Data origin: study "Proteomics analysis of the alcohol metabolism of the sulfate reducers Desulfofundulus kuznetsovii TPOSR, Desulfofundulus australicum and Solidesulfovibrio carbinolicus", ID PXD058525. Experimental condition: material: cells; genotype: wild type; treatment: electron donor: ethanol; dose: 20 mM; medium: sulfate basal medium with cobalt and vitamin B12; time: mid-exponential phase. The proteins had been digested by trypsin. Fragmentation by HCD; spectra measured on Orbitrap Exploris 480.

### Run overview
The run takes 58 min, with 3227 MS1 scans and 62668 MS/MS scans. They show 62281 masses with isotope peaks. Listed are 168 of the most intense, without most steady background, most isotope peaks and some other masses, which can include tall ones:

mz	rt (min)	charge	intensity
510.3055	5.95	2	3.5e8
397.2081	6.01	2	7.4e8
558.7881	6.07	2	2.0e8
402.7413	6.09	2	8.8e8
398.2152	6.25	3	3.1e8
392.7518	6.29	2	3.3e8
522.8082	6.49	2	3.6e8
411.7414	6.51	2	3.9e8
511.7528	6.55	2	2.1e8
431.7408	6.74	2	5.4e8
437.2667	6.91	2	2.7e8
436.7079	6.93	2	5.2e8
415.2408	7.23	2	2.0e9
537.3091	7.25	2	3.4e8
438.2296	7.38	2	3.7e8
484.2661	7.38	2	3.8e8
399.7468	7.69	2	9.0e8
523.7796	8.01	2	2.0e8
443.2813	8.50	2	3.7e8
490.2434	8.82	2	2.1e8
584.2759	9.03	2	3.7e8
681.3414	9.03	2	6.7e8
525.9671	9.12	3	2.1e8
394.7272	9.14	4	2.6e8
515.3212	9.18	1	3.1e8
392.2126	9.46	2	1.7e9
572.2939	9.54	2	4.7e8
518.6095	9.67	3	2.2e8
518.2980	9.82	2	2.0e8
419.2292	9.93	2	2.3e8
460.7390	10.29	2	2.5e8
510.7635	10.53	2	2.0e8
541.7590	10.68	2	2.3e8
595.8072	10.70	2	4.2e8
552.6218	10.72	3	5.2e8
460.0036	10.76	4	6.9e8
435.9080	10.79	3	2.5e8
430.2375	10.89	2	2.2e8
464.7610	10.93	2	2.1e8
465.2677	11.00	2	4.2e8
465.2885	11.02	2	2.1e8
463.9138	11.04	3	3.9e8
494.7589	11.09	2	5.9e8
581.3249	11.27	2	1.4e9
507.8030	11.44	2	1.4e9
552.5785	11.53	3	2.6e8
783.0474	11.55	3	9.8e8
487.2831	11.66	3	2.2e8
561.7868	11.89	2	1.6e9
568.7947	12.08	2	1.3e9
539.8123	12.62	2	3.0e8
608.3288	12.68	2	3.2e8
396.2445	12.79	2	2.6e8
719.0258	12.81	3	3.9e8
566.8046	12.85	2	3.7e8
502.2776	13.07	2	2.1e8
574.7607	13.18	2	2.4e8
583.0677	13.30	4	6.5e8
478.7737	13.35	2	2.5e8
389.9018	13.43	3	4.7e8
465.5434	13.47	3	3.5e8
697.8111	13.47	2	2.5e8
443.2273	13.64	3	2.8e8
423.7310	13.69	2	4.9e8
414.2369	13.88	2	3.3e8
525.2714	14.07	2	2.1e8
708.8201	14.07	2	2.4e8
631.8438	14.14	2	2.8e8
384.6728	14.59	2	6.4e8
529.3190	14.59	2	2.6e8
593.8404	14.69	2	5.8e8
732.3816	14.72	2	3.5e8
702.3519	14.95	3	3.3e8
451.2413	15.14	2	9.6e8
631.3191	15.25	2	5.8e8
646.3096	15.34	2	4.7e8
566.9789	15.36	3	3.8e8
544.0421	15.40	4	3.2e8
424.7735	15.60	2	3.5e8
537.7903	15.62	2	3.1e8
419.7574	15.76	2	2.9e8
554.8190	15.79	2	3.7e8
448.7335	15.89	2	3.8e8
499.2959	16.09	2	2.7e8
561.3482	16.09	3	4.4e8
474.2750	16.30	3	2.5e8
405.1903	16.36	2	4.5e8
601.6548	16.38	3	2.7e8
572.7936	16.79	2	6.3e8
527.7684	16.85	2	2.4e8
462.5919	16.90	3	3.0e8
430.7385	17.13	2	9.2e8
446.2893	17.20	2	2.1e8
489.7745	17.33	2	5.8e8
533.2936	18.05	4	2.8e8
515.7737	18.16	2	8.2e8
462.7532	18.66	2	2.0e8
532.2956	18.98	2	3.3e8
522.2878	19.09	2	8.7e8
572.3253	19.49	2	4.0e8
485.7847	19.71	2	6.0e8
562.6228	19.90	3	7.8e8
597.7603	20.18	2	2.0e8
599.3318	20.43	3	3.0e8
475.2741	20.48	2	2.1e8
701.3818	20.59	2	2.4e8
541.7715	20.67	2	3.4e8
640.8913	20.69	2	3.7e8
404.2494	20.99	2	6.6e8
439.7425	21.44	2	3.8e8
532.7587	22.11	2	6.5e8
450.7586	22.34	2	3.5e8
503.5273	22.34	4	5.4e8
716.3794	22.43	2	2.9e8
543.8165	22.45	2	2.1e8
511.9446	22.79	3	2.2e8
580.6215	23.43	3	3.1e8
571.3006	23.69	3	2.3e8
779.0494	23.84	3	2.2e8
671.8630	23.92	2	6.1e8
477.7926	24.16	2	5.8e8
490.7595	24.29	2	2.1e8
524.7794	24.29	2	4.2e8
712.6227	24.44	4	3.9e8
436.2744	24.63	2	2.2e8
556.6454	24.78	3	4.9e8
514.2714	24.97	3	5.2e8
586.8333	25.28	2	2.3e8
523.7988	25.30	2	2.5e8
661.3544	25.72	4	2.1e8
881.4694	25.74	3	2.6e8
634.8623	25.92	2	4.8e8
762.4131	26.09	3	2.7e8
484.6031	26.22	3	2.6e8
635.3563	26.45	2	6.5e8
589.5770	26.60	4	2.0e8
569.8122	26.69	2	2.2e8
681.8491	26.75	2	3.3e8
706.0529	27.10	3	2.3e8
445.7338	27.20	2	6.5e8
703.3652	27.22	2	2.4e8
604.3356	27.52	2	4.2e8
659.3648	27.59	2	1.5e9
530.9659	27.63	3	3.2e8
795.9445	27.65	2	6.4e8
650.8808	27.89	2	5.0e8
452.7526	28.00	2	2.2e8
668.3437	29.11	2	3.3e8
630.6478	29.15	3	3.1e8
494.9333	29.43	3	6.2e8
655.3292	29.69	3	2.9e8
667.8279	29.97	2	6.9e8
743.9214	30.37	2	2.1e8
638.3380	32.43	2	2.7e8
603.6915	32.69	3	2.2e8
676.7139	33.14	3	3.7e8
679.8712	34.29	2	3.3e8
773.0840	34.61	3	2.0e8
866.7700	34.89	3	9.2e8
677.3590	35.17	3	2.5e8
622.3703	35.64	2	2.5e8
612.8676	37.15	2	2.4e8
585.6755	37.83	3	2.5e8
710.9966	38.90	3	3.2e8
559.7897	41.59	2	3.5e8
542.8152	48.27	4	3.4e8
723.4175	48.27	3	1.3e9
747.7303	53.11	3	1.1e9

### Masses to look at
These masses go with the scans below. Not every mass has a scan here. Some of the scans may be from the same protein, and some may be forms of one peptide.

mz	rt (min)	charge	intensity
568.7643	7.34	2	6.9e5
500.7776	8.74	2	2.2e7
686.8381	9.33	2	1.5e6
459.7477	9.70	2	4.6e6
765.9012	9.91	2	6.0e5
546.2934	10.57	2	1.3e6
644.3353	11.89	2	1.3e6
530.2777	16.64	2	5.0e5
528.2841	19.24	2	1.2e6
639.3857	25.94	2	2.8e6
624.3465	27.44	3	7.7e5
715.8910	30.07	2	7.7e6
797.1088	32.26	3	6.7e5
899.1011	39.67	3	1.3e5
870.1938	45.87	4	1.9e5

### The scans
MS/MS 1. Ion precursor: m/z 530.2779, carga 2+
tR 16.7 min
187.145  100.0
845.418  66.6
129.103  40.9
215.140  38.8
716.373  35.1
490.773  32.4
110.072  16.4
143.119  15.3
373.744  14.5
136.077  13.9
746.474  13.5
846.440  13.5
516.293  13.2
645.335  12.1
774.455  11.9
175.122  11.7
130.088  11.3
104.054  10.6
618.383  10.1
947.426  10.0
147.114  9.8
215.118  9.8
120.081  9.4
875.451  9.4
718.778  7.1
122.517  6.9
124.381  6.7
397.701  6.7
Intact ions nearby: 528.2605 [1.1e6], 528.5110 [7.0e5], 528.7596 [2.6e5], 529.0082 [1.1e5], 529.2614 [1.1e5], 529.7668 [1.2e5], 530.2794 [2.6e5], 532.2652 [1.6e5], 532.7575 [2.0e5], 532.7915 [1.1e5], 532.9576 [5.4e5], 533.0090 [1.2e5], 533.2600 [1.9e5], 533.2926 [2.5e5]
Assignment: TLEAELNNR
Match probability: 99%
Source protein: Magnesium transporter MgtE intracellular domain-containing protein (C3Y92_02075, A0A4P6HGA6, Solidesulfovibrio carbinolicus)
Marked peaks: 175.122 = y1 +R, 516.293 = y4 +LNN, 645.335 = y5 +E, 716.373 = y6 +A, 845.418 = y7 +E, 215.140 = b2 +TL, 187.145 = a2

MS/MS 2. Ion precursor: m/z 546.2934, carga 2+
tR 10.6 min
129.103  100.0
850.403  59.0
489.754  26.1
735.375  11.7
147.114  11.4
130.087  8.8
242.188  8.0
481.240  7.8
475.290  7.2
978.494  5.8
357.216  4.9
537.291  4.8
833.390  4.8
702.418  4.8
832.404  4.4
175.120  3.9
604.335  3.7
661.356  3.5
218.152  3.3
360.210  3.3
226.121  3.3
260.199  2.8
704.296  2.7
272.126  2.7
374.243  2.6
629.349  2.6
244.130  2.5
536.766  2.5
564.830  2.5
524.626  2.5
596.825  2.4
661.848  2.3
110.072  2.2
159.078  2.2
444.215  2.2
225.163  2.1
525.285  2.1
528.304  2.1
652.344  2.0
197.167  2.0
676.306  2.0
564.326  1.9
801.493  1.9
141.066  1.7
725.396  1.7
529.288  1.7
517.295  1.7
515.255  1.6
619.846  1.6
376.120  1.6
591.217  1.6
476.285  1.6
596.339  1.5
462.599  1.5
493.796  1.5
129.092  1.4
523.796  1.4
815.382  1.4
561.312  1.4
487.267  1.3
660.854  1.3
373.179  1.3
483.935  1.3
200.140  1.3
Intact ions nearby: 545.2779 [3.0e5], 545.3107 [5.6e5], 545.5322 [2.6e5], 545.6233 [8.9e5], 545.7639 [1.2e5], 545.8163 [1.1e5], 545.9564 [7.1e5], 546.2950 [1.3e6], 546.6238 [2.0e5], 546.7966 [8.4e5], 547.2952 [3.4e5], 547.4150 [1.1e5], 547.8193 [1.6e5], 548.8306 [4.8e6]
Assignment: LKDMETNLK
Match probability: 99%
Source protein: Magnesium transporter MgtE intracellular domain-containing protein (C3Y92_02075, A0A4P6HGA6, Solidesulfovibrio carbinolicus)
Marked peaks: 147.114 = y1 +K, 260.199 = y2 +L, 374.243 = y3 +N, 475.290 = y4 +T, 604.335 = y5 +E, 735.375 = y6 +M, 850.403 = y7 +D, 978.494 = y8 +K, 489.754 = y8^2, 242.188 = b2 +LK, 357.216 = b3 +D, 129.103 = y1-H2O, 130.087 = y1-NH3, 481.240 = y8-NH3^2, 225.163 = b2-NH3, 537.291 = p-H2O^2, 244.130 = int. KD, 376.120 = int. DME

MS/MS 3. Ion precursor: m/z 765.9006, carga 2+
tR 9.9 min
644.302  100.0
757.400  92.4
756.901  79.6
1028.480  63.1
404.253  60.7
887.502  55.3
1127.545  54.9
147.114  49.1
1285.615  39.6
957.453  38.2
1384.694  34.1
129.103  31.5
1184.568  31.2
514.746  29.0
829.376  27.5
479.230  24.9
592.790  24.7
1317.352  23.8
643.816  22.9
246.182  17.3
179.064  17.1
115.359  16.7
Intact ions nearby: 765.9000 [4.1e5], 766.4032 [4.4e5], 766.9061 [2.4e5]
Assignment: SRSPTDNAGAAVGTVK
Match probability: 99%
Source protein: Cytochrome bo(3) ubiquinol oxidase subunit 4 (cyoD, A0A4P6HI75, Solidesulfovibrio carbinolicus)
Marked peaks: 147.114 = y1 +K, 246.182 = y2 +V, 404.253 = y4 +GT, 887.502 = y10, 644.302 = b6, 829.376 = b8 +NA, 957.453 = b10 +GA, 479.230 = b10^2, 1028.480 = b11 +A, 514.746 = b11^2, 1127.545 = b12 +V, 1184.568 = b13 +G, 592.790 = b13^2, 1285.615 = b14 +T, 1384.694 = b15 +V, 129.103 = y1-H2O, 756.901 = p-H2O^2, 757.400 = p-NH3^2

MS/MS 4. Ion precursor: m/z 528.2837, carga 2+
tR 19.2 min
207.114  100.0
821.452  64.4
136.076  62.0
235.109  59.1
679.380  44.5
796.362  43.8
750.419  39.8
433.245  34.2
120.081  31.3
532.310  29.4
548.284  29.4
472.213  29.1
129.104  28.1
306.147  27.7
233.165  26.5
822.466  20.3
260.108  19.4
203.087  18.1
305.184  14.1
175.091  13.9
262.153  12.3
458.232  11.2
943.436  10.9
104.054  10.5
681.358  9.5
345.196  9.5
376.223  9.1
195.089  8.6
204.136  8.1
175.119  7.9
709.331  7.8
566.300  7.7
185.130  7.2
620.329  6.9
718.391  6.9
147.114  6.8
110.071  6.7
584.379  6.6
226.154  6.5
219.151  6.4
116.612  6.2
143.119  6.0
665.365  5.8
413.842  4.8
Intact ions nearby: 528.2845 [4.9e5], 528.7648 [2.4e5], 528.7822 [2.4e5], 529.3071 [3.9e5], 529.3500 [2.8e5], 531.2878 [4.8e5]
Assignment: AYAAFVGATGK
Match probability: 99%
Source protein: Glycosyltransferase family 1 protein (C3Y92_03650, A0A4P6HHW9, Solidesulfovibrio carbinolicus)
Marked peaks: 147.114 = y1 +K, 204.136 = y2 +G, 305.184 = y3 +T, 376.223 = y4 +A, 433.245 = y5 +G, 532.310 = y6 +V, 679.380 = y7 +F, 750.419 = y8 +A, 821.452 = y9 +A, 235.109 = b2 +AY, 306.147 = b3 +A, 129.104 = y1-H2O, 207.114 = a2, 120.081 = Imm-F, 136.076 = Imm-Y

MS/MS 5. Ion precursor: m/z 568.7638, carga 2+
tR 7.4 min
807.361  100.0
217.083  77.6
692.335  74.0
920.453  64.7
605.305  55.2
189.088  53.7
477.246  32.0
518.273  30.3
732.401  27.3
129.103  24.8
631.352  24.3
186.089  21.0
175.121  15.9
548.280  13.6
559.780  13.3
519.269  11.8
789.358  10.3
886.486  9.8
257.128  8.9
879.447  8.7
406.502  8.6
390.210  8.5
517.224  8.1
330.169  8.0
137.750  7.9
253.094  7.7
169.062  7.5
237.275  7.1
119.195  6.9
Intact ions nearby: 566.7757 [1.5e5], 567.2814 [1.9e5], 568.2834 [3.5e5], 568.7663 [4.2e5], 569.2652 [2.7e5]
Assignment: SELDSGASSQR
Match probability: 99%
Source protein: Uncharacterized protein (C3Y92_19585, A0A4P6I5G9, Solidesulfovibrio carbinolicus)
Marked peaks: 175.121 = y1 +R, 390.210 = y3 +SQ, 477.246 = y4 +S, 548.280 = y5 +A, 605.305 = y6 +G, 692.335 = y7 +S, 807.361 = y8 +D, 920.453 = y9 +L, 217.083 = b2 +SE, 330.169 = b3 +L, 789.358 = y8-H2O, 189.088 = a2

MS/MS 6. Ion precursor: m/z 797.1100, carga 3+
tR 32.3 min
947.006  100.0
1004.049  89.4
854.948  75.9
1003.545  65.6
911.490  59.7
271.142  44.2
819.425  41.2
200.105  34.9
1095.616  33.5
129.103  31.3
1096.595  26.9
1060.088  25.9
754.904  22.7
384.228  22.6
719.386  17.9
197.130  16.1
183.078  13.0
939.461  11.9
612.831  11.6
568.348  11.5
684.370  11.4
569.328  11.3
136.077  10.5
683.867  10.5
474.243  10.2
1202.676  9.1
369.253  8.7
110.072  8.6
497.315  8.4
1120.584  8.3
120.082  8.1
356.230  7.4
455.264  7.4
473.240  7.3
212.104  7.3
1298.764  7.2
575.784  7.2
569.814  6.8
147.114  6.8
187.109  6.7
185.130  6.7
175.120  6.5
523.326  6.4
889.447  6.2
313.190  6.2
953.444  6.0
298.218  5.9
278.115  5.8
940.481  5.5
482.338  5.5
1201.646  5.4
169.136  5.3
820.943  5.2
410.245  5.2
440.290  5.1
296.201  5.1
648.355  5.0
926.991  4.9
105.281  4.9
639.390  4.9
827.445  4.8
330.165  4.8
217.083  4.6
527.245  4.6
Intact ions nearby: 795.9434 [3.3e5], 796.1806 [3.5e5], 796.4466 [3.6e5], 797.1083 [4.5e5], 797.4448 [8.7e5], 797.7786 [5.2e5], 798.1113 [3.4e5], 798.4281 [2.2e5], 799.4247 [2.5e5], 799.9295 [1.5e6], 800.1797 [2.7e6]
Assignment: AQALLALAEAAAASPGRPATGPQTR
Match probability: 99%
Source protein: Glycosyltransferase family 1 protein (C3Y92_03650, A0A4P6HHW9, Solidesulfovibrio carbinolicus)
Marked peaks: 175.120 = y1 +R, 827.445 = y8, 612.831 = y12^2, 648.355 = y13^2 +A, 683.867 = y14^2 +A, 719.386 = y15^2 +A, 754.904 = y16^2 +A, 819.425 = y17^2 +E, 854.948 = y18^2 +A, 911.490 = y19^2 +L, 947.006 = y20^2 +A, 1003.545 = y21^2 +L, 1060.088 = y22^2 +L, 1095.616 = y23^2 +A, 200.105 = b2 +AQ, 271.142 = b3 +A, 384.228 = b4 +L, 497.315 = b5 +L, 568.348 = b6 +A, 1120.584 = y11-NH3, 183.078 = b2-NH3, 356.230 = a4, 185.130 = int. AL, 313.190 = int. QAL, 369.253 = int. ALLA, 684.370 = y14^2 M+1, 1004.049 = y21^2 M+1

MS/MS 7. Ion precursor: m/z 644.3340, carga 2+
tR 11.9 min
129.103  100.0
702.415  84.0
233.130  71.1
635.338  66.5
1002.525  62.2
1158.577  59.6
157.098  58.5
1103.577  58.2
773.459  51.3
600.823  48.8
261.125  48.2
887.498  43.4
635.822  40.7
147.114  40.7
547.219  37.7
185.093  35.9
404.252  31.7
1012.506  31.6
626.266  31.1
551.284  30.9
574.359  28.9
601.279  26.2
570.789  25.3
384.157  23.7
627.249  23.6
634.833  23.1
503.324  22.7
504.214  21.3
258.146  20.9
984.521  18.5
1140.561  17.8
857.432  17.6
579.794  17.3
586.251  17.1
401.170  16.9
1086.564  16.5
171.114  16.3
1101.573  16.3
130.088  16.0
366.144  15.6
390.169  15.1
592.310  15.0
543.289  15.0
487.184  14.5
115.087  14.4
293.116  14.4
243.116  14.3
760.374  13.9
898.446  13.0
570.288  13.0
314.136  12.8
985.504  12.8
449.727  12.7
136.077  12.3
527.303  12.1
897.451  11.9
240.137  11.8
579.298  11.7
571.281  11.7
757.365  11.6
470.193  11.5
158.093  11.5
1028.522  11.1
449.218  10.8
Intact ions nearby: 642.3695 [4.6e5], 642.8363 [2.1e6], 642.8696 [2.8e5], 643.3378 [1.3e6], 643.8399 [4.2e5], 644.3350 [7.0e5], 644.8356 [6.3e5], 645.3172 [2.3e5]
Against scan 3, the neutral mass is about 243.13 Da lighter. The peaks in common include scan 3's y1, y4 and y10. Shifted by that mass: that scan's b6 to 401.170 (b4 here), b8 to 586.251 (b6 here).
Assignment: SPTDNAGAAVGTVK
Match probability: 99%
Source protein: Cytochrome bo(3) ubiquinol oxidase subunit 4 (cyoD, A0A4P6HI75, Solidesulfovibrio carbinolicus)
Marked peaks: 147.114 = y1 +K, 404.252 = y4 +GTV, 503.324 = y5 +V, 574.359 = y6 +A, 702.415 = y8 +GA, 773.459 = y9 +A, 887.498 = y10 +N, 1002.525 = y11 +D, 1103.577 = y12 +T, 600.823 = y13^2 +P, 185.093 = b2 +SP, 401.170 = b4 +TD, 586.251 = b6 +NA, 129.103 = y1-H2O, 130.088 = y1-NH3, 984.521 = y11-H2O, 985.504 = y11-NH3, 1086.564 = y12-NH3, 543.289 = y12-H2O^2, 592.310 = y13-NH3^2, 157.098 = a2, 258.146 = a3, 635.338 = p-H2O^2, 635.822 = p-NH3^2, 171.114 = int. AV, 314.136 = int. PTD

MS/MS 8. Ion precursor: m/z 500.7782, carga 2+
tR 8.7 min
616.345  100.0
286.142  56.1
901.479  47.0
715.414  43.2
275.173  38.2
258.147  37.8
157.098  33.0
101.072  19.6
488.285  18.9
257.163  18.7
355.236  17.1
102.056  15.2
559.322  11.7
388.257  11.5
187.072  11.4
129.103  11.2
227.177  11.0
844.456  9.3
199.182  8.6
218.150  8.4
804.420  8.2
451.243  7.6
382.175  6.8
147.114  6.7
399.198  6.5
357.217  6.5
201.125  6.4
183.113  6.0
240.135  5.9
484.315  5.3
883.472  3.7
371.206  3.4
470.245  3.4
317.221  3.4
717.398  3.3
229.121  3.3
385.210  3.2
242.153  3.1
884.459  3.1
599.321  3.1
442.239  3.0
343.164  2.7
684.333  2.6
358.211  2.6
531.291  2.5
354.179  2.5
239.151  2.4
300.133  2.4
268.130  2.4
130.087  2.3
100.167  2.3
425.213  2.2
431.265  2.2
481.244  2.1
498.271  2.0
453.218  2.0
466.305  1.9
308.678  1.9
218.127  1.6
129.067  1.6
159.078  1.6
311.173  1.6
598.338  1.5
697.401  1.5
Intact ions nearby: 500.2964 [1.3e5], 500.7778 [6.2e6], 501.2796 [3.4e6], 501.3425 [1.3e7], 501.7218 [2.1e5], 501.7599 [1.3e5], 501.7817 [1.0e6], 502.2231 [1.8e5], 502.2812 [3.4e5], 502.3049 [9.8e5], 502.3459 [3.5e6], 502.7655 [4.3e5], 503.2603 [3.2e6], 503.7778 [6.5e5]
Assignment: VGEVGAGNVAK
Match probability: 99%
Source protein: 2-hydroxy-3-oxopropionate reductase (C3Y92_04500, A0A4P6HKW1, Solidesulfovibrio carbinolicus)
Marked peaks: 147.114 = y1 +K, 218.150 = y2 +A, 317.221 = y3 +V, 431.265 = y4 +N, 488.285 = y5 +G, 559.322 = y6 +A, 616.345 = y7 +G, 308.678 = y7^2, 715.414 = y8 +V, 358.211 = y8^2, 844.456 = y9 +E, 901.479 = y10 +G, 451.243 = y10^2, 157.098 = b2 +VG, 286.142 = b3 +E, 385.210 = b4 +V, 684.333 = b8, 130.087 = y1-NH3, 201.125 = y2-NH3, 599.321 = y7-NH3, 883.472 = y10-H2O, 884.459 = y10-NH3, 442.239 = y10-H2O^2, 268.130 = b3-H2O, 129.103 = a2, 258.147 = a3, 357.217 = a4, 101.072 = int. GA-CO, 129.067 = int. GA, 159.078 = int. GE-CO, 187.072 = int. GE, 229.121 = int. EV, 300.133 = int. GAGN, 343.164 = int. GEVG, 102.056 = Imm-E

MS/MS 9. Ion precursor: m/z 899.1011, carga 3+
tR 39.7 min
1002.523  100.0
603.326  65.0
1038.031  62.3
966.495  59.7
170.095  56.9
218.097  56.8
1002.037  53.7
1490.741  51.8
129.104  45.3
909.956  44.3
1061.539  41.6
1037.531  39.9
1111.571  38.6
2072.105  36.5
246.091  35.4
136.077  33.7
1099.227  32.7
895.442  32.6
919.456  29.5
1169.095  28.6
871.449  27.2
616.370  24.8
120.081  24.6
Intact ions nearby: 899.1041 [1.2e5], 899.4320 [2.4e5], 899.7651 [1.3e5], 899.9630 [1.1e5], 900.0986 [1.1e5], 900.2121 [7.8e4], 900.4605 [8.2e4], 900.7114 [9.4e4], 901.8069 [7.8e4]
Assignment: NMNDFAAINDVYASYFQKPYPAR
Match probability: 90%
Source protein: Reactive intermediate/imine deaminase (C3Y92_17135, A0A4V0YR79, Solidesulfovibrio carbinolicus)
Marked peaks: 603.326 = y5, 1490.741 = y12, 909.956 = y15^2 +NDV, 966.495 = y16^2 +I, 1037.531 = y18^2 +AA, 246.091 = b2 +NM, 218.097 = a2, 120.081 = Imm-F, 136.077 = Imm-Y, 1038.031 = y18^2 M+1

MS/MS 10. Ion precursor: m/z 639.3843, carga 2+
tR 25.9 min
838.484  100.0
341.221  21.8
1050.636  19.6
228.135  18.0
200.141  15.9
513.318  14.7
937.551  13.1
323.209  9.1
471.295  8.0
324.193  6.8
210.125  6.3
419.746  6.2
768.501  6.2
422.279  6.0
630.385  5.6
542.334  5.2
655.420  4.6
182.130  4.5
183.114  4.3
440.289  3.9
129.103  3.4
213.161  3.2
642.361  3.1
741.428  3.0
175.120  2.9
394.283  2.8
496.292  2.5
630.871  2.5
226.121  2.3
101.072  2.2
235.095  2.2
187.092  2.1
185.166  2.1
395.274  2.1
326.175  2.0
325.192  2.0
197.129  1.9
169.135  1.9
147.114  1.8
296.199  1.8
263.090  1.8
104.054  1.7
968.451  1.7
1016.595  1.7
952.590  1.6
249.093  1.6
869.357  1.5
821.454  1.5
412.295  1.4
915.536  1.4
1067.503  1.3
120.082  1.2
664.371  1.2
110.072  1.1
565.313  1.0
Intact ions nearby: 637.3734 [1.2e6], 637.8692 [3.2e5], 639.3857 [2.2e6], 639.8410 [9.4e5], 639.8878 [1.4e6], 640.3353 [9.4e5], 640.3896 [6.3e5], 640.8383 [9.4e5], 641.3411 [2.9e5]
Assignment: QVLVPVEPGLAR
Match probability: 99%
Source protein: Uncharacterized protein (C3Y92_19585, A0A4P6I5G9, Solidesulfovibrio carbinolicus)
Marked peaks: 175.120 = y1 +R, 513.318 = y5, 642.361 = y6 +E, 741.428 = y7 +V, 838.484 = y8 +P, 419.746 = y8^2, 937.551 = y9 +V, 1050.636 = y10 +L, 228.135 = b2 +QV, 341.221 = b3 +L, 440.289 = b4 +V, 496.292 = y5-NH3, 821.454 = y8-NH3, 210.125 = b2-H2O, 323.209 = b3-H2O, 324.193 = b3-NH3, 422.279 = b4-H2O, 101.072 = a1, 200.141 = a2, 412.295 = a4, 630.385 = p-H2O^2, 630.871 = p-NH3^2, 169.135 = int. VP-CO, 185.166 = int. VL-CO, 197.129 = int. VP, 213.161 = int. VL, 296.199 = int. VPV, 326.175 = int. PVE
Another precursor seems to contribute: MMTM[Oxidation]LLAPQVK [z=2] - 147.114 = y1, 263.090 = b2, 471.295 = y4, 542.334 = y5, 655.420 = y6, 768.501 = y7, 915.536 = y8

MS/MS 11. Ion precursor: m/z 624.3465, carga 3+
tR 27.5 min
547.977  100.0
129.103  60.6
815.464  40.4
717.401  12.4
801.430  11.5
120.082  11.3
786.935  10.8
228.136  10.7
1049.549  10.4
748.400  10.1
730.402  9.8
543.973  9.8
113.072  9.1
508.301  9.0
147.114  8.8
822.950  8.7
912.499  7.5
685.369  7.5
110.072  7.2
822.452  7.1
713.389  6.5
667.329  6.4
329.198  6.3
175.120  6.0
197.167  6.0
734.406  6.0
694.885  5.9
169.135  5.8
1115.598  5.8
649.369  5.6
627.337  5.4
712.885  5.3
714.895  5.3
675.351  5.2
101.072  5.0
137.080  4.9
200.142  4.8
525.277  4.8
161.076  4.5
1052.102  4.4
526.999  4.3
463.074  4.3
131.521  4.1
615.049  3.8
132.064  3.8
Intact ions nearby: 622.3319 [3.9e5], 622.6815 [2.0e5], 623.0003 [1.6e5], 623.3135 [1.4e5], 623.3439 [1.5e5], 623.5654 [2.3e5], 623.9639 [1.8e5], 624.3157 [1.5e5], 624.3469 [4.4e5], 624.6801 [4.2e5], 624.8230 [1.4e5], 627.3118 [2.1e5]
Assignment: GGLAGSTVLDAKAPLVMDR
Match probability: 85%
Lower-ranked matches: other, probability 15%
Source protein: 2-hydroxy-3-oxopropionate reductase (C3Y92_04500, A0A4P6HKW1, Solidesulfovibrio carbinolicus)
Marked peaks: 175.120 = y1 +R, 730.402 = y6, 801.430 = y7 +A, 1115.598 = y10 +DAK, 714.895 = y13^2 +TVL, 786.935 = y15^2 +GS, 822.452 = y16^2 +A, 228.136 = b3 +GGL, 912.499 = y8-NH3, 717.401 = b16-NH3^2, 200.142 = a3, 822.950 = y16^2 M+1

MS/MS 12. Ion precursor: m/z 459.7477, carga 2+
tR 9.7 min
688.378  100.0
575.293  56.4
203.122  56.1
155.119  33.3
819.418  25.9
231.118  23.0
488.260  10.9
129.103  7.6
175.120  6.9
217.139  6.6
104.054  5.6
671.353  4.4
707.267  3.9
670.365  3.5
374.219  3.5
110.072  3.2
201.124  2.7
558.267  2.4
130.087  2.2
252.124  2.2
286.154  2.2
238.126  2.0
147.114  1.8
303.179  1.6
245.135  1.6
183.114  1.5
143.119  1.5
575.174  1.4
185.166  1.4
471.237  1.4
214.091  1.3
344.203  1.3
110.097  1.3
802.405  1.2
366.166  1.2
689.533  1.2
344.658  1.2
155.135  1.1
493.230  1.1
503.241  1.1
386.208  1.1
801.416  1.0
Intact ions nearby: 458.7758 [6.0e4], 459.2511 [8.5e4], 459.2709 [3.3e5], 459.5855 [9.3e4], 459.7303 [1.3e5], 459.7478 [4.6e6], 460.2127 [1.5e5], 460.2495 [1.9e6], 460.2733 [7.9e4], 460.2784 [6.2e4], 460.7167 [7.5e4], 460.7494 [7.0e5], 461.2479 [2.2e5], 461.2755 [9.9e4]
Assignment: VMLSNAQR
Match probability: 99%
Source protein: Succinate dehydrogenase/fumarate reductase cytochrome b subunit (C3Y92_04770, A0A4V0YQK2, Solidesulfovibrio carbinolicus)
Marked peaks: 175.120 = y1 +R, 303.179 = y2 +Q, 374.219 = y3 +A, 488.260 = y4 +N, 575.293 = y5 +S, 688.378 = y6 +L, 819.418 = y7 +M, 231.118 = b2 +VM, 344.203 = b3 +L, 286.154 = y2-NH3, 471.237 = y4-NH3, 558.267 = y5-NH3, 670.365 = y6-H2O, 671.353 = y6-NH3, 801.416 = y7-H2O, 203.122 = a2, 183.114 = int. LS-H2O, 201.124 = int. LS, 217.139 = int. ML-CO, 245.135 = int. ML, 386.208 = int. LSNA, 104.054 = Imm-M

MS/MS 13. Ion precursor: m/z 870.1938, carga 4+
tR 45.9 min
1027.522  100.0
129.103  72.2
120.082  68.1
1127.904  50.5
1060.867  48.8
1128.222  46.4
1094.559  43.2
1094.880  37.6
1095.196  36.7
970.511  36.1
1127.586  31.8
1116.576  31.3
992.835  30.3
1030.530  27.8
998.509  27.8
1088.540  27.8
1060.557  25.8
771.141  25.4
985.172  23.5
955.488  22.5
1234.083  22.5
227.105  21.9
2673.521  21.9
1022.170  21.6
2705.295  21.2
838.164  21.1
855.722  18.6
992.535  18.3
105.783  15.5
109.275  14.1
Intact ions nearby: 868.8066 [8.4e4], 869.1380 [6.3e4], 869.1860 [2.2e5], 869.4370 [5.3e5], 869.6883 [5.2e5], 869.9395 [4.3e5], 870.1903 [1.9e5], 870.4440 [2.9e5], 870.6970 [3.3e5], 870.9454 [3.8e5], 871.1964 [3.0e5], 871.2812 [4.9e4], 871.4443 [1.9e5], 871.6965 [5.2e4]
Assignment: no peptide assigned

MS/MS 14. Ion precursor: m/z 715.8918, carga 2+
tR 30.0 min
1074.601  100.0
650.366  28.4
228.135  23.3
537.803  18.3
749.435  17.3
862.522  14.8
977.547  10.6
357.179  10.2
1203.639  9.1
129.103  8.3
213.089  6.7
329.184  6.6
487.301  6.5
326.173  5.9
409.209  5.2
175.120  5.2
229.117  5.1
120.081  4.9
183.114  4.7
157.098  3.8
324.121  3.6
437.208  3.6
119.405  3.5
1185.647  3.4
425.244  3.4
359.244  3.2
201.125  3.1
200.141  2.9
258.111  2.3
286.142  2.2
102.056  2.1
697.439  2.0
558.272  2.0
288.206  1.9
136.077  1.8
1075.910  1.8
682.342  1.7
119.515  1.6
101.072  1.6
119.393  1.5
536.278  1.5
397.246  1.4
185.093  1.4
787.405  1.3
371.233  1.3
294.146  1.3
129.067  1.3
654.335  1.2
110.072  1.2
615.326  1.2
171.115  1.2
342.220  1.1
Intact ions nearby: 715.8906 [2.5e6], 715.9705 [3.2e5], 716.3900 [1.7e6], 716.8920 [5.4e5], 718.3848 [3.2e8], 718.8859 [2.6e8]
Assignment: AGVEPDLVYQAIR
Match probability: 99%
Source protein: 2-hydroxy-3-oxopropionate reductase (C3Y92_04500, A0A4P6HKW1, Solidesulfovibrio carbinolicus)
Marked peaks: 175.120 = y1 +R, 288.206 = y2 +I, 359.244 = y3 +A, 487.301 = y4 +Q, 650.366 = y5 +Y, 749.435 = y6 +V, 862.522 = y7 +L, 977.547 = y8 +D, 1074.601 = y9 +P, 537.803 = y9^2, 1203.639 = y10 +E, 129.067 = b2 +AG, 228.135 = b3 +V, 357.179 = b4 +E, 682.342 = b7 +PDL, 342.220 = y3-NH3, 101.072 = a2, 200.141 = a3, 329.184 = a4, 129.103 = int. GV-CO, 157.098 = int. GV, 185.093 = int. PD-CO, 213.089 = int. PD, 286.142 = int. GVE, 326.173 = int. VEP, 425.244 = int. PDLV, 102.056 = Imm-E, 136.077 = Imm-Y

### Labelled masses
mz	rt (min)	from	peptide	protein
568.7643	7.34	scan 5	SELDSGASSQR	Uncharacterized protein (A0A4P6I5G9)
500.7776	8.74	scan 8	VGEVGAGNVAK	2-hydroxy-3-oxopropionate reductase (A0A4P6HKW1)
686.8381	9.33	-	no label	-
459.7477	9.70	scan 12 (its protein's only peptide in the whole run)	VMLSNAQR	Succinate dehydrogenase/fumarate reductase cytochrome b subunit (A0A4V0YQK2) (rests on one peptide)
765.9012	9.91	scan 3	SRSPTDNAGAAVGTVK	cyoD
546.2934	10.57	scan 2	LKDMETNLK	Magnesium transporter MgtE intracellular domain-containing protein (A0A4P6HGA6)
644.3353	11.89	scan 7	SPTDNAGAAVGTVK	cyoD
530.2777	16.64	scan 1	TLEAELNNR	Magnesium transporter MgtE intracellular domain-containing protein (A0A4P6HGA6)
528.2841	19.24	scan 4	AYAAFVGATGK	Glycosyltransferase family 1 protein (A0A4P6HHW9)
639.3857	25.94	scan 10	QVLVPVEPGLAR	Uncharacterized protein (A0A4P6I5G9)
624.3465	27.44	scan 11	GGLAGSTVLDAKAPLVMDR	2-hydroxy-3-oxopropionate reductase (A0A4P6HKW1)
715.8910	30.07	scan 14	AGVEPDLVYQAIR	2-hydroxy-3-oxopropionate reductase (A0A4P6HKW1)
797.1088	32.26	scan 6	AQALLALAEAAAASPGRPATGPQTR	Glycosyltransferase family 1 protein (A0A4P6HHW9)
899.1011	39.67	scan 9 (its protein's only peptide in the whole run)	NMNDFAAINDVYASYFQKPYPAR	Reactive intermediate/imine deaminase (A0A4V0YR79) (rests on one peptide)
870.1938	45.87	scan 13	no label	-

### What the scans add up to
- Scans 1 and 2: 2 peptides of Magnesium transporter MgtE intracellular domain-containing protein (C3Y92_02075, A0A4P6HGA6, Solidesulfovibrio carbinolicus). These scans cover residues 122-130 and 134-142 of its 224 residues.
- Scans 3 and 7: 2 peptides of Cytochrome bo(3) ubiquinol oxidase subunit 4 (cyoD, A0A4P6HI75, Solidesulfovibrio carbinolicus). These scans cover residues 2-17 of its 107 residues.
- Scans 4 and 6: 2 peptides of Glycosyltransferase family 1 protein (C3Y92_03650, A0A4P6HHW9, Solidesulfovibrio carbinolicus). These scans cover residues 312-336 and 428-438 of its 601 residues.
- Scans 5 and 10: 2 peptides of Uncharacterized protein (C3Y92_19585, A0A4P6I5G9, Solidesulfovibrio carbinolicus). These scans cover residues 61-72 and 98-108 of its 286 residues.
- Scans 8, 11 and 14: 3 peptides of 2-hydroxy-3-oxopropionate reductase (C3Y92_04500, A0A4P6HKW1, Solidesulfovibrio carbinolicus). These scans cover residues 161-171 and 195-226 of its 295 residues.